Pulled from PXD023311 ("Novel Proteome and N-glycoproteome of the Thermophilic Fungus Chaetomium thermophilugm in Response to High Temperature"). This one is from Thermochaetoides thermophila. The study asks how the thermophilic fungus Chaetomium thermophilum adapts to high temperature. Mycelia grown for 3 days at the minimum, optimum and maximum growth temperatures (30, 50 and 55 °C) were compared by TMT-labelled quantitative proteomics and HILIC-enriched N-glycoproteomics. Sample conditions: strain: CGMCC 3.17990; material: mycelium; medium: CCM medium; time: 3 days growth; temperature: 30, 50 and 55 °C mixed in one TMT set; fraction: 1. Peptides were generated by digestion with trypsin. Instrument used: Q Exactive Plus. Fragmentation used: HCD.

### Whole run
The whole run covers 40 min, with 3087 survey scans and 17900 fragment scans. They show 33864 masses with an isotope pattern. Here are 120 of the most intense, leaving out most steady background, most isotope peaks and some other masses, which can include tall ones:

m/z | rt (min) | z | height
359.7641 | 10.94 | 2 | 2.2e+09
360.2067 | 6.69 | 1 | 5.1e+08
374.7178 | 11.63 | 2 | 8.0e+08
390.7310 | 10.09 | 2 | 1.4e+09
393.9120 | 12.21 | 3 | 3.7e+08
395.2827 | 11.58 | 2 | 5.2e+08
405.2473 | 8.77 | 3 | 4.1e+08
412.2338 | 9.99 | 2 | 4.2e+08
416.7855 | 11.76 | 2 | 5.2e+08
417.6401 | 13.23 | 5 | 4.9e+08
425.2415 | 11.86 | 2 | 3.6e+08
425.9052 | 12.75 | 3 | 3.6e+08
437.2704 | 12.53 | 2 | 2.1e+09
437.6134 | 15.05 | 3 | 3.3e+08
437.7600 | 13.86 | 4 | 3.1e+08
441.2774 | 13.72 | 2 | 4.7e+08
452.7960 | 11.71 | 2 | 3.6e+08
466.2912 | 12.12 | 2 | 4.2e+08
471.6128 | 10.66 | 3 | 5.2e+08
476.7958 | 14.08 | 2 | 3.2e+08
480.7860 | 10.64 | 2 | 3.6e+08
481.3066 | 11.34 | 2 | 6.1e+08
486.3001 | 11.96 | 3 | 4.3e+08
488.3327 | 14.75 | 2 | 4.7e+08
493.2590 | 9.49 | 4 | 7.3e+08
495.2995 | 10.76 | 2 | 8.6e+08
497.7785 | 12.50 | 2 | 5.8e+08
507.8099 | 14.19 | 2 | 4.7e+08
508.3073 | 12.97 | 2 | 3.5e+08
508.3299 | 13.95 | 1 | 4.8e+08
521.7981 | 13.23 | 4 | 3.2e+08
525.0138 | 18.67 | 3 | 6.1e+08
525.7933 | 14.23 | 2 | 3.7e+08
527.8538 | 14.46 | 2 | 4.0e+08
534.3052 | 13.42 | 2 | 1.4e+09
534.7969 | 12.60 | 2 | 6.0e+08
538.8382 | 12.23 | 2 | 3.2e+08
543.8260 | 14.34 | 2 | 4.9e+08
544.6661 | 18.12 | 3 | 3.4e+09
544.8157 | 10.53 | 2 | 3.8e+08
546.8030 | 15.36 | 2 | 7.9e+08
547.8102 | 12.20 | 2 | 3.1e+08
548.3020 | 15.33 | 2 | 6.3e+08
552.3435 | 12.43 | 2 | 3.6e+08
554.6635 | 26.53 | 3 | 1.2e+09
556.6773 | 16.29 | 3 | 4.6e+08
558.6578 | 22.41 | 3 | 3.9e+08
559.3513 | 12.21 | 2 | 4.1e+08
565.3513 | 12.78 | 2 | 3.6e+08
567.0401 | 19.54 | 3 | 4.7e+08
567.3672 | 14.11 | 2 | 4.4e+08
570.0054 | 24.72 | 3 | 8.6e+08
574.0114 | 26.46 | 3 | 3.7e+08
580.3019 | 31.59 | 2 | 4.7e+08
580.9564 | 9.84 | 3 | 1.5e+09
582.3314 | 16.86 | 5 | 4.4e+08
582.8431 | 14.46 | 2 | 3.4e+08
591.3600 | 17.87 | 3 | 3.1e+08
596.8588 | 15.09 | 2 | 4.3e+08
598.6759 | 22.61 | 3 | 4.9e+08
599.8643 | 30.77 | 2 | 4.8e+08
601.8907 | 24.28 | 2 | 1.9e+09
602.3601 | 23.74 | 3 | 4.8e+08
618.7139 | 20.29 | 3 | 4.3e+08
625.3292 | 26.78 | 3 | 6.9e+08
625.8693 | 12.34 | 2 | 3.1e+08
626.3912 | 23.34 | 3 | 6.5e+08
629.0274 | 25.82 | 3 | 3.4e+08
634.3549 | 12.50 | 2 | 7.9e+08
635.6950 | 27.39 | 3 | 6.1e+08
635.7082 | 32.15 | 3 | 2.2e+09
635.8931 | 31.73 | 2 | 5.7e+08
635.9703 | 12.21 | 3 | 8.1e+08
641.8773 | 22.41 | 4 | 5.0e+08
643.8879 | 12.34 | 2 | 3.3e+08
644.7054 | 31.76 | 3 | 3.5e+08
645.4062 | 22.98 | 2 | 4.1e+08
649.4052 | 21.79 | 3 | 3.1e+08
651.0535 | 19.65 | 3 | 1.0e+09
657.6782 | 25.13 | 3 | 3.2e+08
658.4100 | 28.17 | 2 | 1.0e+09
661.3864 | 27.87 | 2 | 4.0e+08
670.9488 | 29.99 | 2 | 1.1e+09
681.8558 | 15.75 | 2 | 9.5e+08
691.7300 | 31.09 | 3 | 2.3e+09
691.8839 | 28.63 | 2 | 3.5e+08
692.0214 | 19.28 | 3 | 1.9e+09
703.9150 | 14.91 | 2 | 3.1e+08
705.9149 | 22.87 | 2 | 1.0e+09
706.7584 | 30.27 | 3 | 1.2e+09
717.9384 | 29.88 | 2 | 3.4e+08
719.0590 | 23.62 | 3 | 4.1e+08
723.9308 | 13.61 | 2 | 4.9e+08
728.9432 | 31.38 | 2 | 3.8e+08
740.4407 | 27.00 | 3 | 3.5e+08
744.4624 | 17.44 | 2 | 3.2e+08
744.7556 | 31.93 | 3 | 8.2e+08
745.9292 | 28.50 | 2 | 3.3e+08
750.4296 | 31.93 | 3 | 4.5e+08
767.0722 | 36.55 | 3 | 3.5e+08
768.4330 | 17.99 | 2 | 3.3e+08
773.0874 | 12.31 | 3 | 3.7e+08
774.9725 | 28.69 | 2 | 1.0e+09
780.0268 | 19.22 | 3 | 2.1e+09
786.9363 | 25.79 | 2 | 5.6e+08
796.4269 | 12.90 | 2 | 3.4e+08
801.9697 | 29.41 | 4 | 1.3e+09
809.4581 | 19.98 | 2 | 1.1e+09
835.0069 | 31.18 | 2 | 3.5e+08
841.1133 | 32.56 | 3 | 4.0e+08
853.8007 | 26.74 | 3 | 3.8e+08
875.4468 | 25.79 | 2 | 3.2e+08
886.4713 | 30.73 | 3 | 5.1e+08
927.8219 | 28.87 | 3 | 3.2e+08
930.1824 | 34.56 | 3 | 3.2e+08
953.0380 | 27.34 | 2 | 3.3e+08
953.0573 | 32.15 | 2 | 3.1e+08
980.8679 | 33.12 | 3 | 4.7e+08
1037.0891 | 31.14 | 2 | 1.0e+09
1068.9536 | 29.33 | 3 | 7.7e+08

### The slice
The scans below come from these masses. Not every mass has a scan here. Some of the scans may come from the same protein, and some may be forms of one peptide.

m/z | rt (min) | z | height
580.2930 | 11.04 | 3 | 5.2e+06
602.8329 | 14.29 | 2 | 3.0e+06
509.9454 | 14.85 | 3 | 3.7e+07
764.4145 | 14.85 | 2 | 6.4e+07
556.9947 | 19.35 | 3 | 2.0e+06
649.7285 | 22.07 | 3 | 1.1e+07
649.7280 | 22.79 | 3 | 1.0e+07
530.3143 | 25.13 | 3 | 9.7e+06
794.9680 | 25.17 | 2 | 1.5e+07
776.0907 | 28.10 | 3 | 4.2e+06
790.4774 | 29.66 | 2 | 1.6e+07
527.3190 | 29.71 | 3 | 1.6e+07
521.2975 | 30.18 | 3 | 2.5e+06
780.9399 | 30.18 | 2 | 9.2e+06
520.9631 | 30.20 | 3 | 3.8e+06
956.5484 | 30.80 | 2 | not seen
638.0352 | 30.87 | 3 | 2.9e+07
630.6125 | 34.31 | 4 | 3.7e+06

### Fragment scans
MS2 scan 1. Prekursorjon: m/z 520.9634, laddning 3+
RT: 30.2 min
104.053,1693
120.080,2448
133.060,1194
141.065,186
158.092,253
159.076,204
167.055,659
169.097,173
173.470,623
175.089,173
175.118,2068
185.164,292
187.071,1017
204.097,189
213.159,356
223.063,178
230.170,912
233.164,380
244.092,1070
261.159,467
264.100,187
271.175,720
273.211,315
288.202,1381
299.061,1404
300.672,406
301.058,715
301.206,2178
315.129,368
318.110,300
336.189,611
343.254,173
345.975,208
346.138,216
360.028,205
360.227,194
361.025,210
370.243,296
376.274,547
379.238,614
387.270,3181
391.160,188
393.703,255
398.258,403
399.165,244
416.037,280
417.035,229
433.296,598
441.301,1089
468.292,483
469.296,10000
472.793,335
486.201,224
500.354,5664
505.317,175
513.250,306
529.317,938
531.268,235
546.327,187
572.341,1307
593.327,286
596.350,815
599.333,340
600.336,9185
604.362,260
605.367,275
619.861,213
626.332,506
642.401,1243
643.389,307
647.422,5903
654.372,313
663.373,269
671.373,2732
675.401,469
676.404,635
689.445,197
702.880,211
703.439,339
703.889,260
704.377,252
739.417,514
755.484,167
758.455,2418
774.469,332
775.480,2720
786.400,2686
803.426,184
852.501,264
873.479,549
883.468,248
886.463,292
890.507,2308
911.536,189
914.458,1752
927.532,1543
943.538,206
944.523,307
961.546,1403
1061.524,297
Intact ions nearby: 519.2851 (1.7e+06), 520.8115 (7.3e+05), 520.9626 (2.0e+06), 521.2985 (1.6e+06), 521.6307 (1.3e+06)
Proposed sequence: (+229.16)-APAMADQFLVLR
Chance of being right: 99%
From: Adenylyl-sulfate kinase (CTHT_0059340, G0SEQ6, Chaetomium thermophilum)
Marked peaks: 175.118 (y1) | 288.202 (y2) | 387.270 (y3) | 500.354 (y4) | 647.422 (y5) | 775.480 (y6) | 890.507 (y7) | 961.546 (y8) | 301.206 (b1) | 398.258 (b2) | 469.296 (b3) | 600.336 (b4) | 671.373 (b5) | 786.400 (b6) | 914.458 (b7) | 1061.524 (b8) | 158.092 (y1-NH3) | 271.175 (y2-NH3) | 370.243 (y3-NH3) | 758.455 (y6-NH3) | 873.479 (y7-NH3) | 943.538 (y8-H2O) | 944.523 (y8-NH3) | 273.211 (a1) | 441.301 (a3) | 572.341 (a4) | 886.463 (a7) | 159.076 (int AD-CO) | 169.097 (int PA) | 185.164 (int LV-CO) | 187.071 (int AD) | 213.159 (int LV) | 233.164 (int FL-CO) | 244.092 (int DQ) | 261.159 (int FL) | 315.129 (int ADQ) | 318.110 (int MAD) | 360.227 (int FLV) | 391.160 (int DQF) | 486.201 (int PAMAD) | 104.053 (immonium M) | 120.080 (immonium F) | 230.170 (intact tag)

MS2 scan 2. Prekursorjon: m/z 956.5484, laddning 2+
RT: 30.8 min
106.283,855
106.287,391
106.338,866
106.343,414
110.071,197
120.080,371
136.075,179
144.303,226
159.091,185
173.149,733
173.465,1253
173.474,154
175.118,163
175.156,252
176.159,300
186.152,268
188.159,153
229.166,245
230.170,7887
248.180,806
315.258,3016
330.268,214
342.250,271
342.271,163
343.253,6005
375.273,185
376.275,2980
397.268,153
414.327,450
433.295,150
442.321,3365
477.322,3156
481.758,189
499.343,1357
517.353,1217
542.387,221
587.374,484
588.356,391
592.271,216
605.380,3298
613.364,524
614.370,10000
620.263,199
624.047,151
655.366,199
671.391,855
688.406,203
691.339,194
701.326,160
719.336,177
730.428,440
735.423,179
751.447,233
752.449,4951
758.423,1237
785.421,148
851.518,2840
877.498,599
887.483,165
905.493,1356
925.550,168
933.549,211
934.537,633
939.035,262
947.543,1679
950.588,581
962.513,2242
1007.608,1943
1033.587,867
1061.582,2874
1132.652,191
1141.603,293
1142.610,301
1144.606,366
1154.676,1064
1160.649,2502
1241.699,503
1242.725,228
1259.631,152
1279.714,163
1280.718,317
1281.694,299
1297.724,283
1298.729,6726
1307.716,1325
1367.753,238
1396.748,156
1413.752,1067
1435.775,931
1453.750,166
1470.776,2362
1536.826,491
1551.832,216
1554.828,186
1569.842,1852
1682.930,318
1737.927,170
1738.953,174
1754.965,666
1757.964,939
Proposed sequence: (+229.16)-IVGN(+0.98)GSFGVVFQTK(+229.16)
Chance of being right: 99%
From: Glycogen synthase kinase 3-like protein (CTHT_0061960, G0SE04, Chaetomium thermophilum)
Marked peaks: 376.275 (y1) | 477.322 (y2) | 605.380 (y3) | 752.449 (y4) | 851.518 (y5) | 950.588 (y6) | 1007.608 (y7) | 1154.676 (y8) | 1241.699 (y9) | 1298.729 (y10) | 1413.752 (y11) | 1470.776 (y12) | 1569.842 (y13) | 785.421 (y13++) | 343.253 (b1) | 442.321 (b2) | 499.343 (b3) | 614.370 (b4) | 671.391 (b5) | 758.423 (b6) | 905.493 (b7) | 962.513 (b8) | 1061.582 (b9) | 1160.649 (b10) | 1307.716 (b11) | 1435.775 (b12) | 1536.826 (b13) | 587.374 (y3-H2O) | 588.356 (y3-NH3) | 735.423 (y4-NH3) | 1280.718 (y10-H2O) | 1281.694 (y10-NH3) | 1453.750 (y12-NH3) | 1551.832 (y13-H2O) | 887.483 (b7-H2O) | 315.258 (a1) | 414.327 (a2) | 730.428 (a6) | 877.498 (a7) | 1033.587 (a9) | 1132.652 (a10) | 1279.714 (a11) | 947.543 (parent-H2O++) | 120.080 (immonium F) | 230.170 (intact tag)

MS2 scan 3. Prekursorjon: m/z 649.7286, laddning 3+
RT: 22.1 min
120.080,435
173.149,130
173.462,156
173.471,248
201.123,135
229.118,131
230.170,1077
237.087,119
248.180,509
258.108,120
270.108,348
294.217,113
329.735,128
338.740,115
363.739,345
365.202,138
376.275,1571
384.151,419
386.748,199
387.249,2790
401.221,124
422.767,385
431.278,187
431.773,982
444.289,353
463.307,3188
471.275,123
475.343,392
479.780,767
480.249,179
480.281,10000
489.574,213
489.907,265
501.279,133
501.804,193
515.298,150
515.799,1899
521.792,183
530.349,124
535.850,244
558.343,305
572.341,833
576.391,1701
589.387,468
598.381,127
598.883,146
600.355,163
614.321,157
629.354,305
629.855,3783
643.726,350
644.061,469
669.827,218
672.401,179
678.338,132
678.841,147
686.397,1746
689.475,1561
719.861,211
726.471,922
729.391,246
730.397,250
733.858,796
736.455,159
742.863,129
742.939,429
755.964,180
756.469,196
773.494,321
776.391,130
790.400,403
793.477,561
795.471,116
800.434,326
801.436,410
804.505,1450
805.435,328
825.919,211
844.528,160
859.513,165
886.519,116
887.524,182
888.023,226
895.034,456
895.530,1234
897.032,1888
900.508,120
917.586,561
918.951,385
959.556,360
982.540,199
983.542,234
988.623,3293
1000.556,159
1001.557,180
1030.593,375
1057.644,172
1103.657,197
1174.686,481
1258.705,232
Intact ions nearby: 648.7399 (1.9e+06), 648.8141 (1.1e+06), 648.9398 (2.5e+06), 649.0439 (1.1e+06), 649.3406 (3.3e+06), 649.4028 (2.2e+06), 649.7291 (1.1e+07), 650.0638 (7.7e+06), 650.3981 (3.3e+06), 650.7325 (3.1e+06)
Proposed sequence: (+229.16)-K(+229.16)ADAN(+0.98)AIDLISK(+229.16)
Chance of being right: 99%
From: Glycogen synthase kinase 3-like protein (CTHT_0061960, G0SE04, Chaetomium thermophilum)
Marked peaks: 376.275 (y1) | 463.307 (y2) | 576.391 (y3) | 689.475 (y4) | 804.505 (y5) | 917.586 (y6) | 988.623 (y7) | 1103.657 (y8) | 1174.686 (y9) | 294.217 (b1++) | 329.735 (b2++) | 773.494 (b3) | 387.249 (b3++) | 844.528 (b4) | 422.767 (b4++) | 959.556 (b5) | 480.281 (b5++) | 1030.593 (b6) | 515.799 (b6++) | 572.341 (b7++) | 1258.705 (b8) | 629.855 (b8++) | 686.397 (b9++) | 742.939 (b10++) | 756.469 (b3-NH3) | 471.275 (b5-H2O++) | 643.726 (parent-H2O+++) | 201.123 (int IS) | 229.118 (int ID) | 258.108 (int ADA) | 230.170 (intact tag) | 644.061 (parent-H2O+++ iso1)

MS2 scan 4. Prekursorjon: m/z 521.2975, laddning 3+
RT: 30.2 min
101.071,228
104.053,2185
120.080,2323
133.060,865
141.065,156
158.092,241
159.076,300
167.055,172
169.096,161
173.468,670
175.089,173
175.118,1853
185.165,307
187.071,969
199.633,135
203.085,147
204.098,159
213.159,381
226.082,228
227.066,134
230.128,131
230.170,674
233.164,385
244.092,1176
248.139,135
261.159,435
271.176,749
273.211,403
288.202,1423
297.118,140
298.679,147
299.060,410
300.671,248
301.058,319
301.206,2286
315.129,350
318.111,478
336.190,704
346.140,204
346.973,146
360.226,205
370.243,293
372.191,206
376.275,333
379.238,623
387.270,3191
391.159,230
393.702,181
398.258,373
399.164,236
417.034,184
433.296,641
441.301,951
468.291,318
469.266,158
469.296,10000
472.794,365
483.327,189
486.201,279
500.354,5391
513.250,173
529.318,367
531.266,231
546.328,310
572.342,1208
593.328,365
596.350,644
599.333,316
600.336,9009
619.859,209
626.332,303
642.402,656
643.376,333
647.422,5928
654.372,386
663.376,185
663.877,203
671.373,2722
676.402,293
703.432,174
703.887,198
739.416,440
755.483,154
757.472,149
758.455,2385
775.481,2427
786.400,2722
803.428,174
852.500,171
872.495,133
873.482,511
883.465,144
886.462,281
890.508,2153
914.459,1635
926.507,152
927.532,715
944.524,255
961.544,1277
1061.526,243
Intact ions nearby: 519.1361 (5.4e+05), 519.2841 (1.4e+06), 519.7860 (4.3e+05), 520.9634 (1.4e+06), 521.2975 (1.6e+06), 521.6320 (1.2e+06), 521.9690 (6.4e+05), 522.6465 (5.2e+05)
Proposed sequence: (+229.16)-APAMADQFLVLR at M+1
Chance of being right: 99%
From: Adenylyl-sulfate kinase (CTHT_0059340, G0SEQ6, Chaetomium thermophilum)
Marked peaks: 175.118 (y1) | 288.202 (y2) | 387.270 (y3) | 500.354 (y4) | 647.422 (y5) | 775.481 (y6) | 890.508 (y7) | 961.544 (y8) | 301.206 (b1) | 398.258 (b2) | 469.296 (b3) | 600.336 (b4) | 671.373 (b5) | 786.400 (b6) | 914.459 (b7) | 1061.526 (b8) | 158.092 (y1-NH3) | 271.176 (y2-NH3) | 370.243 (y3-NH3) | 483.327 (y4-NH3) | 758.455 (y6-NH3) | 872.495 (y7-H2O) | 873.482 (y7-NH3) | 944.524 (y8-NH3) | 273.211 (a1) | 441.301 (a3) | 572.342 (a4) | 643.376 (a5) | 886.462 (a7) | 159.076 (int AD-CO) | 169.096 (int PA) | 175.089 (int AM-CO) | 185.165 (int LV-CO) | 187.071 (int AD) | 203.085 (int AM) | 213.159 (int LV) | 233.164 (int FL-CO) | 244.092 (int DQ) | 261.159 (int FL) | 315.129 (int ADQ) | 318.111 (int MAD) | 360.226 (int FLV) | 391.159 (int DQF) | 486.201 (int PAMAD) | 101.071 (immonium Q) | 104.053 (immonium M) | 120.080 (immonium F) | 230.170 (intact tag)

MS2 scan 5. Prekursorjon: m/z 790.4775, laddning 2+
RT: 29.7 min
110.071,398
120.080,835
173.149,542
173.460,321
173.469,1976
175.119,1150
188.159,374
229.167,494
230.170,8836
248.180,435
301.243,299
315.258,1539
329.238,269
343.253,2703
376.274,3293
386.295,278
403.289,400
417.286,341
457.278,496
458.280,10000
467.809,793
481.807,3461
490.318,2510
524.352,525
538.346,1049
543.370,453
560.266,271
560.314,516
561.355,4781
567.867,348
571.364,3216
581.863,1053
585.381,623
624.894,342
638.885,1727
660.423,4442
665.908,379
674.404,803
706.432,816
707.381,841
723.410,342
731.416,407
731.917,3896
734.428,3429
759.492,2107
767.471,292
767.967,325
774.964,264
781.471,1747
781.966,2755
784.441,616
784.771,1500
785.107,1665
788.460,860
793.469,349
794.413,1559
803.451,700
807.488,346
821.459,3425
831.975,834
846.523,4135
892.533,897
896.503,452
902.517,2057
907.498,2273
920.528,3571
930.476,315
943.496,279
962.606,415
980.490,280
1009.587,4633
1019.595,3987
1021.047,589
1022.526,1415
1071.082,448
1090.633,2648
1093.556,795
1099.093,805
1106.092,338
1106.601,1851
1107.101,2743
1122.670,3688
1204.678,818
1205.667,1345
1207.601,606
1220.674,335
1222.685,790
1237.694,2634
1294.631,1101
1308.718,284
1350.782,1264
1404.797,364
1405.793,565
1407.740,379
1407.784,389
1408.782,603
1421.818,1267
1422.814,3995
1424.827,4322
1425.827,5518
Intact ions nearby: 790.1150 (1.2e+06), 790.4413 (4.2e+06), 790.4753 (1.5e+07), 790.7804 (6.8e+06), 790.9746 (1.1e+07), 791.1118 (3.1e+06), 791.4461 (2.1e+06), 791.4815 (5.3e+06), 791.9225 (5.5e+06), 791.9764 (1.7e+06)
Proposed sequence: (+229.16)-LDIYSVVANK(+229.16)
Chance of being right: 99%
From: Pre-mRNA-processing factor 19 (CTHT_0072540, G0SFY0, Chaetomium thermophilum)
Marked peaks: 376.274 (y1) | 490.318 (y2) | 561.355 (y3) | 660.423 (y4) | 759.492 (y5) | 846.523 (y6) | 1009.587 (y7) | 1122.670 (y8) | 1237.694 (y9) | 343.253 (b1) | 458.280 (b2) | 571.364 (b3) | 734.428 (b4) | 821.459 (b5) | 920.528 (b6) | 1019.595 (b7) | 1090.633 (b8) | 1204.678 (b9) | 1220.674 (y9-NH3) | 803.451 (b5-H2O) | 902.517 (b6-H2O) | 315.258 (a1) | 543.370 (a3) | 706.432 (a4) | 793.469 (a5) | 892.533 (a6) | 781.471 (parent-H2O++) | 781.966 (parent-NH3++) | 230.170 (intact tag)

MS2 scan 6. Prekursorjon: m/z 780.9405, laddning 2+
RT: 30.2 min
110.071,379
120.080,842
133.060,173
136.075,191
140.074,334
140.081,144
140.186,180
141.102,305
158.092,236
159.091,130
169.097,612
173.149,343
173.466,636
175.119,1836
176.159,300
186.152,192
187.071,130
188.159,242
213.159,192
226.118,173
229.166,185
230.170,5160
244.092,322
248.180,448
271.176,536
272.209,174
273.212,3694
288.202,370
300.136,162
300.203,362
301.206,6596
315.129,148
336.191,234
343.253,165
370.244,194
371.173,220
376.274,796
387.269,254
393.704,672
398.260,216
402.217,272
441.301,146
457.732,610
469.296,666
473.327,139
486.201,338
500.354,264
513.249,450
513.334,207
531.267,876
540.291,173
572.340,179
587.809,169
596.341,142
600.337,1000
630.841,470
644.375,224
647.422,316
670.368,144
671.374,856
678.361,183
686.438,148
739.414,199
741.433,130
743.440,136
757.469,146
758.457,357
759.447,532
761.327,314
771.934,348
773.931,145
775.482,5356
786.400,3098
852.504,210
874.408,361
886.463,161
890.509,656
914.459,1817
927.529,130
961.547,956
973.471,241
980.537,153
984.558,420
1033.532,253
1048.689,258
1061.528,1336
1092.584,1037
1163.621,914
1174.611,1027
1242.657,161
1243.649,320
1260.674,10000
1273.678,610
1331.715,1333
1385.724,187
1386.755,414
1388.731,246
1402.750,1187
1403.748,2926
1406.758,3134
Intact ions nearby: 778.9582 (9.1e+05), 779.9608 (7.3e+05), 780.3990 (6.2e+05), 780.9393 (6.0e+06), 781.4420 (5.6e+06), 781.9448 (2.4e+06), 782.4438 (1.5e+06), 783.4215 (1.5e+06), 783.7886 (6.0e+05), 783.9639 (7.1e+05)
Same neutral mass as scan 1, at another charge and at about the same time. The peaks in common include scan 1's y1, y2, y3, y4, y5, y6, y7 and y8.
Proposed sequence: (+229.16)-APAMADQFLVLR
Chance of being right: 99%
From: Adenylyl-sulfate kinase (CTHT_0059340, G0SEQ6, Chaetomium thermophilum)
Marked peaks: 175.119 (y1) | 288.202 (y2) | 387.269 (y3) | 500.354 (y4) | 647.422 (y5) | 775.482 (y6) | 890.509 (y7) | 961.547 (y8) | 1092.584 (y9) | 1163.621 (y10) | 1260.674 (y11) | 630.841 (y11++) | 301.206 (b1) | 398.260 (b2) | 469.296 (b3) | 600.337 (b4) | 671.374 (b5) | 786.400 (b6) | 914.459 (b7) | 1061.528 (b8) | 1174.611 (b9) | 1273.678 (b10) | 1386.755 (b11) | 158.092 (y1-NH3) | 271.176 (y2-NH3) | 370.244 (y3-NH3) | 758.457 (y6-NH3) | 1242.657 (y11-H2O) | 1243.649 (y11-NH3) | 273.212 (a1) | 441.301 (a3) | 572.340 (a4) | 886.463 (a7) | 1033.532 (a8) | 771.934 (parent-H2O++) | 141.102 (int PA-CO) | 169.097 (int PA) | 187.071 (int AD) | 213.159 (int LV) | 244.092 (int DQ) | 300.136 (int PAM) | 315.129 (int ADQ) | 371.173 (int PAMA) | 486.201 (int PAMAD) | 120.080 (immonium F) | 230.170 (intact tag)

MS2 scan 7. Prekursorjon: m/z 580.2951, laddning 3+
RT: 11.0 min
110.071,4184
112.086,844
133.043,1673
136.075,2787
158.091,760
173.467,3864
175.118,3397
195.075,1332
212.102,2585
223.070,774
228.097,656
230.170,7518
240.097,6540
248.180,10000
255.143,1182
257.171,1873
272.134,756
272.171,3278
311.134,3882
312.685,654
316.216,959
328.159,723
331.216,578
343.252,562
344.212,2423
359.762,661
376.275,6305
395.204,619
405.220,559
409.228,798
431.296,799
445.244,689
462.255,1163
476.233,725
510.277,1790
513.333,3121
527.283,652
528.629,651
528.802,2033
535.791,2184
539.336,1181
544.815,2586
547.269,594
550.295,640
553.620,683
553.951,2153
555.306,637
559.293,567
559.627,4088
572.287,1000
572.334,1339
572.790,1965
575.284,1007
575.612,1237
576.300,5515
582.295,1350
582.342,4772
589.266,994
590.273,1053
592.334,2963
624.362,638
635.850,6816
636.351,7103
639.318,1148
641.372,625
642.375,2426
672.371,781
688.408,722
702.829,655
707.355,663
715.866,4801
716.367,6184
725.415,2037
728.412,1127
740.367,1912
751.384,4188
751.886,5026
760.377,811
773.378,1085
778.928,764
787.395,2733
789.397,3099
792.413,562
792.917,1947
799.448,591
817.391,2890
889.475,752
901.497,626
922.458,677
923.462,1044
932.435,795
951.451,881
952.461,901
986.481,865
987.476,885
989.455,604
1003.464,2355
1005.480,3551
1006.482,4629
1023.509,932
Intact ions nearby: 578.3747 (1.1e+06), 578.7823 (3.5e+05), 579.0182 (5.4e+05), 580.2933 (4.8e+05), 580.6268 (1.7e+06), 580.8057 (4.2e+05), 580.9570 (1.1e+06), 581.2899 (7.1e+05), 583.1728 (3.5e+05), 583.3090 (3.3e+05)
Proposed sequence: (+229.16)-TMNPNYM(+15.99)EHK(+229.16)
Chance of being right: 99%
From: Glycogen synthase kinase 3-like protein (CTHT_0061960, G0SE04, Chaetomium thermophilum)
Marked peaks: 376.275 (y1) | 513.333 (y2) | 257.171 (y2++) | 642.375 (y3) | 789.397 (y4) | 395.204 (y4++) | 952.461 (y5) | 582.295 (y7++) | 639.318 (y8++) | 331.216 (b1) | 462.255 (b2) | 576.300 (b3) | 787.395 (b5) | 624.362 (y3-H2O) | 312.685 (y3-H2O++) | 725.415 (y4-CH4SO) | 932.435 (b6-H2O) | 110.071 (immonium H) | 136.075 (immonium Y) | 230.170 (intact tag)

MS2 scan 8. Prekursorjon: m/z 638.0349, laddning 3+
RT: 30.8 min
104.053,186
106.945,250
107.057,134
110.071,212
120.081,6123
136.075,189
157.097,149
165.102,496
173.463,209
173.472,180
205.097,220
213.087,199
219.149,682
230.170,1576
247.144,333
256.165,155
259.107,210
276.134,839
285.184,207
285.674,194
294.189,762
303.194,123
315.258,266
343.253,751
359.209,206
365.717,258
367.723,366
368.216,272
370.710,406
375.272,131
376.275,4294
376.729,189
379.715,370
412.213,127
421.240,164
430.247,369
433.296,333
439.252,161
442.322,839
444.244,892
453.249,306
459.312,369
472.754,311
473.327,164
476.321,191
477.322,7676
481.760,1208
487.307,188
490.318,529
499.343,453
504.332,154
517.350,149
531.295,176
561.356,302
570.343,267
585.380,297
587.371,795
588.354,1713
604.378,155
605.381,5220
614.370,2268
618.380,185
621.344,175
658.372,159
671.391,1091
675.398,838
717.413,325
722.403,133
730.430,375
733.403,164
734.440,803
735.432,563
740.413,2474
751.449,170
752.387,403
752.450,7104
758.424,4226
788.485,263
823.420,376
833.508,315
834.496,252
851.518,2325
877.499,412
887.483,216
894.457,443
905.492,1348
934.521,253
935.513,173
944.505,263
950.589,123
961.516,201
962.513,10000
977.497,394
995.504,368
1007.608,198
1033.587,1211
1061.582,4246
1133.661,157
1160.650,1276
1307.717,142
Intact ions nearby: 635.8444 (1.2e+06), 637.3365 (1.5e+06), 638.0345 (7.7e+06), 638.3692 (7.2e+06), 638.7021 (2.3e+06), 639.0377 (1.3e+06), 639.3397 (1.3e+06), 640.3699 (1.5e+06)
Same neutral mass as scan 2, in a different charge state and at about the same time. Shared peaks include that scan's b11, y1, y2, y3, y4, y5, y6 and y7.
Proposed sequence: (+229.16)-IVGN(+0.98)GSFGVVFQTK(+229.16)
Chance of being right: 99%
From: Glycogen synthase kinase 3-like protein (CTHT_0061960, G0SE04, Chaetomium thermophilum)
Marked peaks: 376.275 (y1) | 477.322 (y2) | 605.381 (y3) | 303.194 (y3++) | 752.450 (y4) | 376.729 (y4++) | 851.518 (y5) | 950.589 (y6) | 1007.608 (y7) | 343.253 (b1) | 442.322 (b2) | 499.343 (b3) | 614.370 (b4) | 671.391 (b5) | 758.424 (b6) | 905.492 (b7) | 962.513 (b8) | 1061.582 (b9) | 1160.650 (b10) | 1307.717 (b11) | 459.312 (y2-H2O) | 587.371 (y3-H2O) | 588.354 (y3-NH3) | 294.189 (y3-H2O++) | 734.440 (y4-H2O) | 367.723 (y4-H2O++) | 368.216 (y4-NH3++) | 833.508 (y5-H2O) | 834.496 (y5-NH3) | 740.413 (b6-H2O) | 887.483 (b7-H2O) | 944.505 (b8-H2O) | 315.258 (a1) | 730.430 (a6) | 877.499 (a7) | 934.521 (a8) | 1033.587 (a9) | 157.097 (int VG) | 205.097 (int FG) | 219.149 (int VF-CO) | 247.144 (int VF) | 256.165 (int GVV) | 276.134 (int FQ) | 120.081 (immonium F) | 230.170 (intact tag)

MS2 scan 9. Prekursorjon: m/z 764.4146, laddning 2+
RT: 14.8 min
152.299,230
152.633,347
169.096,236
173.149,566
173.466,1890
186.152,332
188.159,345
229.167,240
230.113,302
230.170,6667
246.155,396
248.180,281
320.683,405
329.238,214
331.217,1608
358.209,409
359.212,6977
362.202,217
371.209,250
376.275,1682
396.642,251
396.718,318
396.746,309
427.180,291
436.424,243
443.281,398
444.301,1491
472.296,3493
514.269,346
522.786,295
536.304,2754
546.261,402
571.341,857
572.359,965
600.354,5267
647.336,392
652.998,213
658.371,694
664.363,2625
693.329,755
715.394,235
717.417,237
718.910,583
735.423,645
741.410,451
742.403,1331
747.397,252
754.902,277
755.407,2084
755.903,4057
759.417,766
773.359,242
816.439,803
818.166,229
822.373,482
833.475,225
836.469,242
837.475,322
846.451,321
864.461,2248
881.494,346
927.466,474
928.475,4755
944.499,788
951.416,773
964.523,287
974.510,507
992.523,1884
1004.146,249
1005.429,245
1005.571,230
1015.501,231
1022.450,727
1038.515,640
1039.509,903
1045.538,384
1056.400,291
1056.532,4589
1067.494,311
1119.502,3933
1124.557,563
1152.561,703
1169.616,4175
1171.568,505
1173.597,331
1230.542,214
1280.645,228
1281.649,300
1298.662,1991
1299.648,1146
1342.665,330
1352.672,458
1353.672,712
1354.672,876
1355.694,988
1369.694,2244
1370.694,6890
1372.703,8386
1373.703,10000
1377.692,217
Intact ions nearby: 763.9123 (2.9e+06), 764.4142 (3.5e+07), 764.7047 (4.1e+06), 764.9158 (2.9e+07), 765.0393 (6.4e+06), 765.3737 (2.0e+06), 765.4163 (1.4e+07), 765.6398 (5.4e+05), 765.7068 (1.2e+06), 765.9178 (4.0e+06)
Proposed sequence: (+229.16)-EIQYTQC(+57.02)K(+229.16)
Chance of being right: 99%
From: Glycogen synthase kinase 3-like protein (CTHT_0061960, G0SE04, Chaetomium thermophilum)
Marked peaks: 376.275 (y1) | 536.304 (y2) | 664.363 (y3) | 928.475 (y5) | 1056.532 (y6) | 1169.616 (y7) | 359.212 (b1) | 472.296 (b2) | 600.354 (b3) | 864.461 (b5) | 992.523 (b6) | 1152.561 (b7) | 647.336 (y3-NH3) | 747.397 (y4-H2O) | 1038.515 (y6-H2O) | 1039.509 (y6-NH3) | 846.451 (b5-H2O) | 974.510 (b6-H2O) | 331.217 (a1) | 444.301 (a2) | 572.359 (a3) | 836.469 (a5) | 964.523 (a6) | 1124.557 (a7) | 755.407 (parent-H2O++) | 755.903 (parent-NH3++) | 230.113 (int TQ) | 230.170 (intact tag)
Probably co-isolated: (+229.16)-VNQSTGQTQPAEEFGNEAR, 3+, precursor 764.71. Ions: 246.155 (y2) | 443.281 (b2) | 546.261 (y5) | 571.341 (b3) | 658.371 (b4) | 693.329 (y6) | 759.417 (b5) | 816.439 (b6) | 822.373 (y7) | 944.499 (b7) | 951.416 (y8) | 1022.450 (y9) | 1045.538 (b8) | 1119.502 (y10) | 1173.597 (b9)

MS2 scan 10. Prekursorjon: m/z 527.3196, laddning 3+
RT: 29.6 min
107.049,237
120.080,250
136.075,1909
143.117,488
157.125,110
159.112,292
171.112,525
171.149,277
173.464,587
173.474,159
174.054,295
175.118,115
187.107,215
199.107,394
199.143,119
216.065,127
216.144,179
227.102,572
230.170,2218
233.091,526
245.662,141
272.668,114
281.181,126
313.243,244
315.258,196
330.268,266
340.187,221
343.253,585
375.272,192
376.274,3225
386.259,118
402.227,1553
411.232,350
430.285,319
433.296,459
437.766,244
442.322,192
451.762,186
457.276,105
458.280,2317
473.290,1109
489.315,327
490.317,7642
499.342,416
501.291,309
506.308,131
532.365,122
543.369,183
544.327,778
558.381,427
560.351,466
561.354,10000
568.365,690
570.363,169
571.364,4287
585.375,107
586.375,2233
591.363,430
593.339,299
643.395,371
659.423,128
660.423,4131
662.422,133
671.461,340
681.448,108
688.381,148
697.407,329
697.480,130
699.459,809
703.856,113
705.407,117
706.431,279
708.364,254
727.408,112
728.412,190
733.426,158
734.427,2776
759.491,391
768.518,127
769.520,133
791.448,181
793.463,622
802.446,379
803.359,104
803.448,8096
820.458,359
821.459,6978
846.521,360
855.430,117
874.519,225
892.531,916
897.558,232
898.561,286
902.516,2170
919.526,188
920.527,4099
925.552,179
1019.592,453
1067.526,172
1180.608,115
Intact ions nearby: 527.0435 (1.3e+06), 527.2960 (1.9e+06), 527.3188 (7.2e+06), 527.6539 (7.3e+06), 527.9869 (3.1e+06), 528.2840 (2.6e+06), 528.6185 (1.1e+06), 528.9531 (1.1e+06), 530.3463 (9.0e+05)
Same neutral mass as scan 5, in a different charge state and at about the same time. Recurring here: that scan's b6, b7, y1, y2, y3, y4, y5 and y6.
Proposed sequence: (+229.16)-LDIYSVVANK(+229.16)
Chance of being right: 99%
From: Pre-mRNA-processing factor 19 (CTHT_0072540, G0SFY0, Chaetomium thermophilum)
Marked peaks: 376.274 (y1) | 490.317 (y2) | 245.662 (y2++) | 561.354 (y3) | 281.181 (y3++) | 660.423 (y4) | 759.491 (y5) | 846.521 (y6) | 343.253 (b1) | 458.280 (b2) | 571.364 (b3) | 734.427 (b4) | 821.459 (b5) | 920.527 (b6) | 1019.592 (b7) | 473.290 (y2-NH3) | 544.327 (y3-NH3) | 272.668 (y3-NH3++) | 643.395 (y4-NH3) | 803.448 (b5-H2O) | 902.516 (b6-H2O) | 315.258 (a1) | 430.285 (a2) | 543.369 (a3) | 706.431 (a4) | 793.463 (a5) | 892.531 (a6) | 143.117 (int VA-CO) | 159.112 (int SV-CO) | 171.112 (int VA) | 171.149 (int VV-CO) | 187.107 (int SV) | 199.143 (int VV) | 136.075 (immonium Y) | 230.170 (intact tag)

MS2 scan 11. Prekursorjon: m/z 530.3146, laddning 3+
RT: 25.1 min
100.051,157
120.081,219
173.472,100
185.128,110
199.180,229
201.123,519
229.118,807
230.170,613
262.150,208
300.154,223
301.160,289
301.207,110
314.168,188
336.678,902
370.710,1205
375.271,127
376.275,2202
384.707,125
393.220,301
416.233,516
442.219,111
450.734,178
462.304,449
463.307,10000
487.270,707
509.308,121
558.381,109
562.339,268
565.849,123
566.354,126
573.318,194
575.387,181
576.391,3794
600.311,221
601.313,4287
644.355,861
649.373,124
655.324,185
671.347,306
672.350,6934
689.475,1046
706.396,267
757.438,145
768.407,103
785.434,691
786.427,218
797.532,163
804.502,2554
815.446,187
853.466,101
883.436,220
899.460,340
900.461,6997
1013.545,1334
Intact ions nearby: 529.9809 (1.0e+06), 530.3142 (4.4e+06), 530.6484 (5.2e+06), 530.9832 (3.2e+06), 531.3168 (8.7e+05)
Relative to scan 3, the neutral mass is about 358.24 Da lighter. Recurring here: that scan's y1, y2, y3, y4 and y5. Shifted by that mass: scan 3's b5 to 601.313 (b4 here), b6 to 672.350 (b5 here), b8 to 900.461 (b7 here).
Proposed sequence: (+229.16)-ADANAIDLISK(+229.16)
Chance of being right: 99%
From: Glycogen synthase kinase 3-like protein (CTHT_0061960, G0SE04, Chaetomium thermophilum)
Marked peaks: 376.275 (y1) | 463.307 (y2) | 576.391 (y3) | 689.475 (y4) | 804.502 (y5) | 301.207 (b1) | 416.233 (b2) | 487.270 (b3) | 601.313 (b4) | 672.350 (b5) | 785.434 (b6) | 900.461 (b7) | 1013.545 (b8) | 558.381 (y3-H2O) | 655.324 (b5-NH3) | 768.407 (b6-NH3) | 883.436 (b7-NH3) | 573.318 (a4) | 644.355 (a5) | 757.438 (a6) | 185.128 (int AI) | 201.123 (int IS) | 229.118 (int ID) | 300.154 (int AID) | 230.170 (intact tag)

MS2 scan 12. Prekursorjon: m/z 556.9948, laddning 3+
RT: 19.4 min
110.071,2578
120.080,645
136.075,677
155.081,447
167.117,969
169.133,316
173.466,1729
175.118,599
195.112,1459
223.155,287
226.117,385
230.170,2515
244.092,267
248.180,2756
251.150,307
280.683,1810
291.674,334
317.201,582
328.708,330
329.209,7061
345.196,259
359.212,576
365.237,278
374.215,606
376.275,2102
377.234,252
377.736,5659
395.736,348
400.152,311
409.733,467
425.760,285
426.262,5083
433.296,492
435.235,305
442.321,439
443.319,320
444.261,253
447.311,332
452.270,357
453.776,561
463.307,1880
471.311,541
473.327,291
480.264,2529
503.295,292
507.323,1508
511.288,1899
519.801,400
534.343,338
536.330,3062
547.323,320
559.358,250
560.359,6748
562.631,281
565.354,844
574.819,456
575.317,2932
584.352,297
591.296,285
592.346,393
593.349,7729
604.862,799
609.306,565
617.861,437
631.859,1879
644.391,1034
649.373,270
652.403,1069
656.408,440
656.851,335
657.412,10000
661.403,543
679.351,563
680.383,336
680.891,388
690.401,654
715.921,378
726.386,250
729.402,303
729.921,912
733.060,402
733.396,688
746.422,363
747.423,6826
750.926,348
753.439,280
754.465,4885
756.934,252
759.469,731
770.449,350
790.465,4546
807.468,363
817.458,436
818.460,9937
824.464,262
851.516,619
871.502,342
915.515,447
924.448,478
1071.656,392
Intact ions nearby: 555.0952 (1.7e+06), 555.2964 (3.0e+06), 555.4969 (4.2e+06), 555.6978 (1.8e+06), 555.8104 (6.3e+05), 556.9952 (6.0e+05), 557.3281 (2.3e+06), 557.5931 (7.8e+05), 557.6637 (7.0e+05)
Proposed sequence: (+229.16)-SYLPGAPPPPSK(+229.16)
Chance of being right: 99%
From: RNA recognition motif-containing protein (CTHT_0033710, G0S5V0, Chaetomium thermophilum)
Marked peaks: 376.275 (y1) | 463.307 (y2) | 560.359 (y3) | 280.683 (y3++) | 657.412 (y4) | 329.209 (y4++) | 754.465 (y5) | 377.736 (y5++) | 851.516 (y6) | 426.262 (y6++) | 317.201 (b1) | 480.264 (b2) | 593.349 (b3) | 690.401 (b4) | 747.423 (b5) | 818.460 (b6) | 915.515 (b7) | 223.155 (y2-H2O++) | 452.270 (a2) | 565.354 (a3) | 790.465 (a6) | 155.081 (int PG) | 167.117 (int PP-CO) | 195.112 (int PP) | 226.117 (int PGA) | 136.075 (immonium Y) | 230.170 (intact tag)
Probably co-isolated: (+229.16)-YESLSDPSK(+229.16)LDTGK(+229.16), 4+, precursor 557.56. Ions: 433.296 (y2) | 534.343 (y3) | 609.306 (b3) | 649.373 (y4) | 924.448 (b6)

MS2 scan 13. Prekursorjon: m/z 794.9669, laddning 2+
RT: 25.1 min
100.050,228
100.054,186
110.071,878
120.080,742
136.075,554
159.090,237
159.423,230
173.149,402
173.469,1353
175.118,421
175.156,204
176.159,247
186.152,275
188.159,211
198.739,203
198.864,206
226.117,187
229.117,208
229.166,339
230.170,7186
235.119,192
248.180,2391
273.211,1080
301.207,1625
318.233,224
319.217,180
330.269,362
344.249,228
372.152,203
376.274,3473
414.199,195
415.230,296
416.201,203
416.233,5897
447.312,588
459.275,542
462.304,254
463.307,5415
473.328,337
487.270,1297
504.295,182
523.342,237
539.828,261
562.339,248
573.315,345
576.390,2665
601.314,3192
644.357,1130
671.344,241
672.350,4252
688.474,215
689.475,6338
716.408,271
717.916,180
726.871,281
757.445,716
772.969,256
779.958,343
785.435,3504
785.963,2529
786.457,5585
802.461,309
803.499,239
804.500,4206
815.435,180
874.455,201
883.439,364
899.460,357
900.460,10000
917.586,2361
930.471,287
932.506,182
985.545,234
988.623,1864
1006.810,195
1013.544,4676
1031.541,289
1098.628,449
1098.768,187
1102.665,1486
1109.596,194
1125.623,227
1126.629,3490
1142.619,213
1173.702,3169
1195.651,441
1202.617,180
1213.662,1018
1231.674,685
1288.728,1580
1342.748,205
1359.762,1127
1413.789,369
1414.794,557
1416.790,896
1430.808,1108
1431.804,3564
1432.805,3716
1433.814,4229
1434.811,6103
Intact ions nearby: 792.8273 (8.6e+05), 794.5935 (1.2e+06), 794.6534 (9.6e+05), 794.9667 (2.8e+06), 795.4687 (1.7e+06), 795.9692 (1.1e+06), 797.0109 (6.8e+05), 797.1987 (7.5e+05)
Same neutral mass as scan 11, in a different charge state and at about the same time. The peaks in common include scan 11's b6, b7, b8, y1, y2, y3, y4 and y5.
Proposed sequence: (+229.16)-ADANAIDLISK(+229.16)
Chance of being right: 99%
From: Glycogen synthase kinase 3-like protein (CTHT_0061960, G0SE04, Chaetomium thermophilum)
Marked peaks: 376.274 (y1) | 463.307 (y2) | 576.390 (y3) | 689.475 (y4) | 804.500 (y5) | 917.586 (y6) | 988.623 (y7) | 1102.665 (y8) | 1173.702 (y9) | 1288.728 (y10) | 301.207 (b1) | 416.233 (b2) | 487.270 (b3) | 601.314 (b4) | 672.350 (b5) | 785.435 (b6) | 900.460 (b7) | 1013.544 (b8) | 1126.629 (b9) | 1213.662 (b10) | 883.439 (b7-NH3) | 1109.596 (b9-NH3) | 1195.651 (b10-H2O) | 273.211 (a1) | 459.275 (a3) | 573.315 (a4) | 644.357 (a5) | 985.545 (a8) | 1098.628 (a9) | 785.963 (parent-H2O++) | 786.457 (parent-NH3++) | 229.117 (int ID) | 372.152 (int DANA) | 414.199 (int NAID) | 230.170 (intact tag)

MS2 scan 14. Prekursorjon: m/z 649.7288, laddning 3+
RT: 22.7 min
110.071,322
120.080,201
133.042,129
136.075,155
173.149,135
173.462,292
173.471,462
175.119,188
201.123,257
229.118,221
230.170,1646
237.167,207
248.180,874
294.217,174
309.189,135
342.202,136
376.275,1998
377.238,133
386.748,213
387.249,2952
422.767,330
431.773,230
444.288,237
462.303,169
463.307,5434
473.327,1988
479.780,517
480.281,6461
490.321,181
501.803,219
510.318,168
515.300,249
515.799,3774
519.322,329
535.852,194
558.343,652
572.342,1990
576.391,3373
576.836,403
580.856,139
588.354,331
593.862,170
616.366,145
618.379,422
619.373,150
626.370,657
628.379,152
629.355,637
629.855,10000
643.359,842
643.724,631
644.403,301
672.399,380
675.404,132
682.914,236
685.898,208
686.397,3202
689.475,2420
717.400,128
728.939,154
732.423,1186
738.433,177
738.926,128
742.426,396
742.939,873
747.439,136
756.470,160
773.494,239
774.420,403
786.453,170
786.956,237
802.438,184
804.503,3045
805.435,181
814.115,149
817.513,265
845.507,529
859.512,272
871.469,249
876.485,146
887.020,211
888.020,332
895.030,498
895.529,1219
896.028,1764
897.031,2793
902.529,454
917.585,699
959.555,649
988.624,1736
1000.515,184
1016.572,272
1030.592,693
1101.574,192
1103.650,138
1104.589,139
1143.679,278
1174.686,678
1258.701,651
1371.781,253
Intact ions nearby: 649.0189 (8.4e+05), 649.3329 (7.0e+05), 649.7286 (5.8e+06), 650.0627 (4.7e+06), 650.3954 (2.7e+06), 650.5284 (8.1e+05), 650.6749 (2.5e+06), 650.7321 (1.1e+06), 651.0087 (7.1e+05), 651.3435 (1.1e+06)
The same precursor as scan 3. Shared peaks include scan 3's y2, y3, y4, y5, y6, y7, y8 and y9.
Proposed sequence: (+229.16)-K(+229.16)ADAN(+0.98)AIDLISK(+229.16)
Chance of being right: 99%
From: Glycogen synthase kinase 3-like protein (CTHT_0061960, G0SE04, Chaetomium thermophilum)
Marked peaks: 376.275 (y1) | 463.307 (y2) | 576.391 (y3) | 689.475 (y4) | 804.503 (y5) | 917.585 (y6) | 988.624 (y7) | 1103.650 (y8) | 1174.686 (y9) | 294.217 (b1++) | 773.494 (b3) | 387.249 (b3++) | 422.767 (b4++) | 959.555 (b5) | 480.281 (b5++) | 1030.592 (b6) | 515.799 (b6++) | 1143.679 (b7) | 572.342 (b7++) | 1258.701 (b8) | 629.855 (b8++) | 1371.781 (b9) | 686.397 (b9++) | 742.939 (b10++) | 786.453 (b11++) | 756.470 (b3-NH3) | 643.724 (parent-H2O+++) | 201.123 (int IS) | 229.118 (int ID) | 342.202 (int IDL) | 230.170 (intact tag) | 786.956 (b11++ iso1)

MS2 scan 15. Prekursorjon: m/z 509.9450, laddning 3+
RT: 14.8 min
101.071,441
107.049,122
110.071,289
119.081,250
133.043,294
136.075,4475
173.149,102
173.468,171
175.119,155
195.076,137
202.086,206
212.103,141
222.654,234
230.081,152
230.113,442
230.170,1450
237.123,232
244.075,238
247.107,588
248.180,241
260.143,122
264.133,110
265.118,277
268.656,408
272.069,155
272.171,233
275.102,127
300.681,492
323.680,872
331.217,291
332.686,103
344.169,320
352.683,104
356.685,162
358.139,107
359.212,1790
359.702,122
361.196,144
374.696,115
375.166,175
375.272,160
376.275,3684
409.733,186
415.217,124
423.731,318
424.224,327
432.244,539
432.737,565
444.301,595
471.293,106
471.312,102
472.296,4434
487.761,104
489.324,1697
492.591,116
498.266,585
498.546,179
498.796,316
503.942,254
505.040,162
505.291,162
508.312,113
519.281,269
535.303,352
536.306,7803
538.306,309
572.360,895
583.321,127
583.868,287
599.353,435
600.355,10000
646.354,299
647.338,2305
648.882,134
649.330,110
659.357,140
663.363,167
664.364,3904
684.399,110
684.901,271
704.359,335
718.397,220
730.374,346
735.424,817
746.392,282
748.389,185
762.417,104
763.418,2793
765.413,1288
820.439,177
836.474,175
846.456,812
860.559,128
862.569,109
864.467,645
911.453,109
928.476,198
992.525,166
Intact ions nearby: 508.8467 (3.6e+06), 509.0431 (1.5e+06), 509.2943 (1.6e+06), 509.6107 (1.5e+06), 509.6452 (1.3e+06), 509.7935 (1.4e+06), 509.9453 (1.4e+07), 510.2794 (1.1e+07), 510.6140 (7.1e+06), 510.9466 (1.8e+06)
The same neutral mass as scan 9, at another charge and at about the same time. The peaks in common include that scan's b2, b3, b5, b6, y1, y2, y3 and y5.
Proposed sequence: (+229.16)-EIQYTQC(+57.02)K(+229.16)
Chance of being right: 99%
From: Glycogen synthase kinase 3-like protein (CTHT_0061960, G0SE04, Chaetomium thermophilum)
Marked peaks: 376.275 (y1) | 536.306 (y2) | 268.656 (y2++) | 664.364 (y3) | 332.686 (y3++) | 765.413 (y4) | 928.476 (y5) | 359.212 (b1) | 472.296 (b2) | 600.355 (b3) | 763.418 (b4) | 864.467 (b5) | 992.525 (b6) | 519.281 (y2-NH3) | 260.143 (y2-NH3++) | 646.354 (y3-H2O) | 647.338 (y3-NH3) | 748.389 (y4-NH3) | 374.696 (y4-NH3++) | 911.453 (y5-NH3) | 746.392 (b4-NH3) | 846.456 (b5-H2O) | 331.217 (a1) | 444.301 (a2) | 572.360 (a3) | 735.424 (a4) | 836.474 (a5) | 503.942 (parent-H2O+++) | 212.103 (int TQ-H2O) | 230.113 (int TQ) | 237.123 (int YT-CO) | 247.107 (int YT-H2O) | 265.118 (int YT) | 101.071 (immonium Q) | 133.043 (immonium C(cam)) | 136.075 (immonium Y) | 230.170 (intact tag)

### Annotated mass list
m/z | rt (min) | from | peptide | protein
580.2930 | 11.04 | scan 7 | (+229.16)-TMNPNYM(+15.99)EHK(+229.16) | Glycogen synthase kinase 3-like protein (G0SE04)
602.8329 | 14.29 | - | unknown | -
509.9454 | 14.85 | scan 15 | (+229.16)-EIQYTQC(+57.02)K(+229.16) | Glycogen synthase kinase 3-like protein (G0SE04)
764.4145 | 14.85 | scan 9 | (+229.16)-EIQYTQC(+57.02)K(+229.16) | Glycogen synthase kinase 3-like protein (G0SE04)
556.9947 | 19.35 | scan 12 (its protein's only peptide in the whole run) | (+229.16)-SYLPGAPPPPSK(+229.16) | RNA recognition motif-containing protein (G0S5V0) (rests on one peptide)
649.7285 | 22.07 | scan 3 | (+229.16)-K(+229.16)ADAN(+0.98)AIDLISK(+229.16) | Glycogen synthase kinase 3-like protein (G0SE04)
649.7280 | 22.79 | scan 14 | (+229.16)-K(+229.16)ADAN(+0.98)AIDLISK(+229.16) | Glycogen synthase kinase 3-like protein (G0SE04)
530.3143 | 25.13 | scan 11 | (+229.16)-ADANAIDLISK(+229.16) | Glycogen synthase kinase 3-like protein (G0SE04)
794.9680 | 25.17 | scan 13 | (+229.16)-ADANAIDLISK(+229.16) | Glycogen synthase kinase 3-like protein (G0SE04)
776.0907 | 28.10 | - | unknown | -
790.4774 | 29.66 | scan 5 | (+229.16)-LDIYSVVANK(+229.16) | Pre-mRNA-processing factor 19 (G0SFY0)
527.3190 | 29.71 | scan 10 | (+229.16)-LDIYSVVANK(+229.16) | Pre-mRNA-processing factor 19 (G0SFY0)
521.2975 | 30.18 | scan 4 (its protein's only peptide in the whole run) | (+229.16)-APAMADQFLVLR at M+1 | Adenylyl-sulfate kinase (G0SEQ6) (rests on one peptide)
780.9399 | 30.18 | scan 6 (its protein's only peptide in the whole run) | (+229.16)-APAMADQFLVLR | Adenylyl-sulfate kinase (G0SEQ6) (rests on one peptide)
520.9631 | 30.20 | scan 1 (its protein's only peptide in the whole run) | (+229.16)-APAMADQFLVLR | Adenylyl-sulfate kinase (G0SEQ6) (rests on one peptide)
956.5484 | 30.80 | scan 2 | (+229.16)-IVGN(+0.98)GSFGVVFQTK(+229.16) | Glycogen synthase kinase 3-like protein (G0SE04)
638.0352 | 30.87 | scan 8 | (+229.16)-IVGN(+0.98)GSFGVVFQTK(+229.16) | Glycogen synthase kinase 3-like protein (G0SE04)
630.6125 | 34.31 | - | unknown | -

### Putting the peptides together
- Scans 2, 3, 7, 8, 9, 11, 13, 14 and 15: 5 peptides of Glycogen synthase kinase 3-like protein (CTHT_0061960, G0SE04, Chaetomium thermophilum). These scans cover residues 32-53, 262-271 and 286-297 of its 394 residues.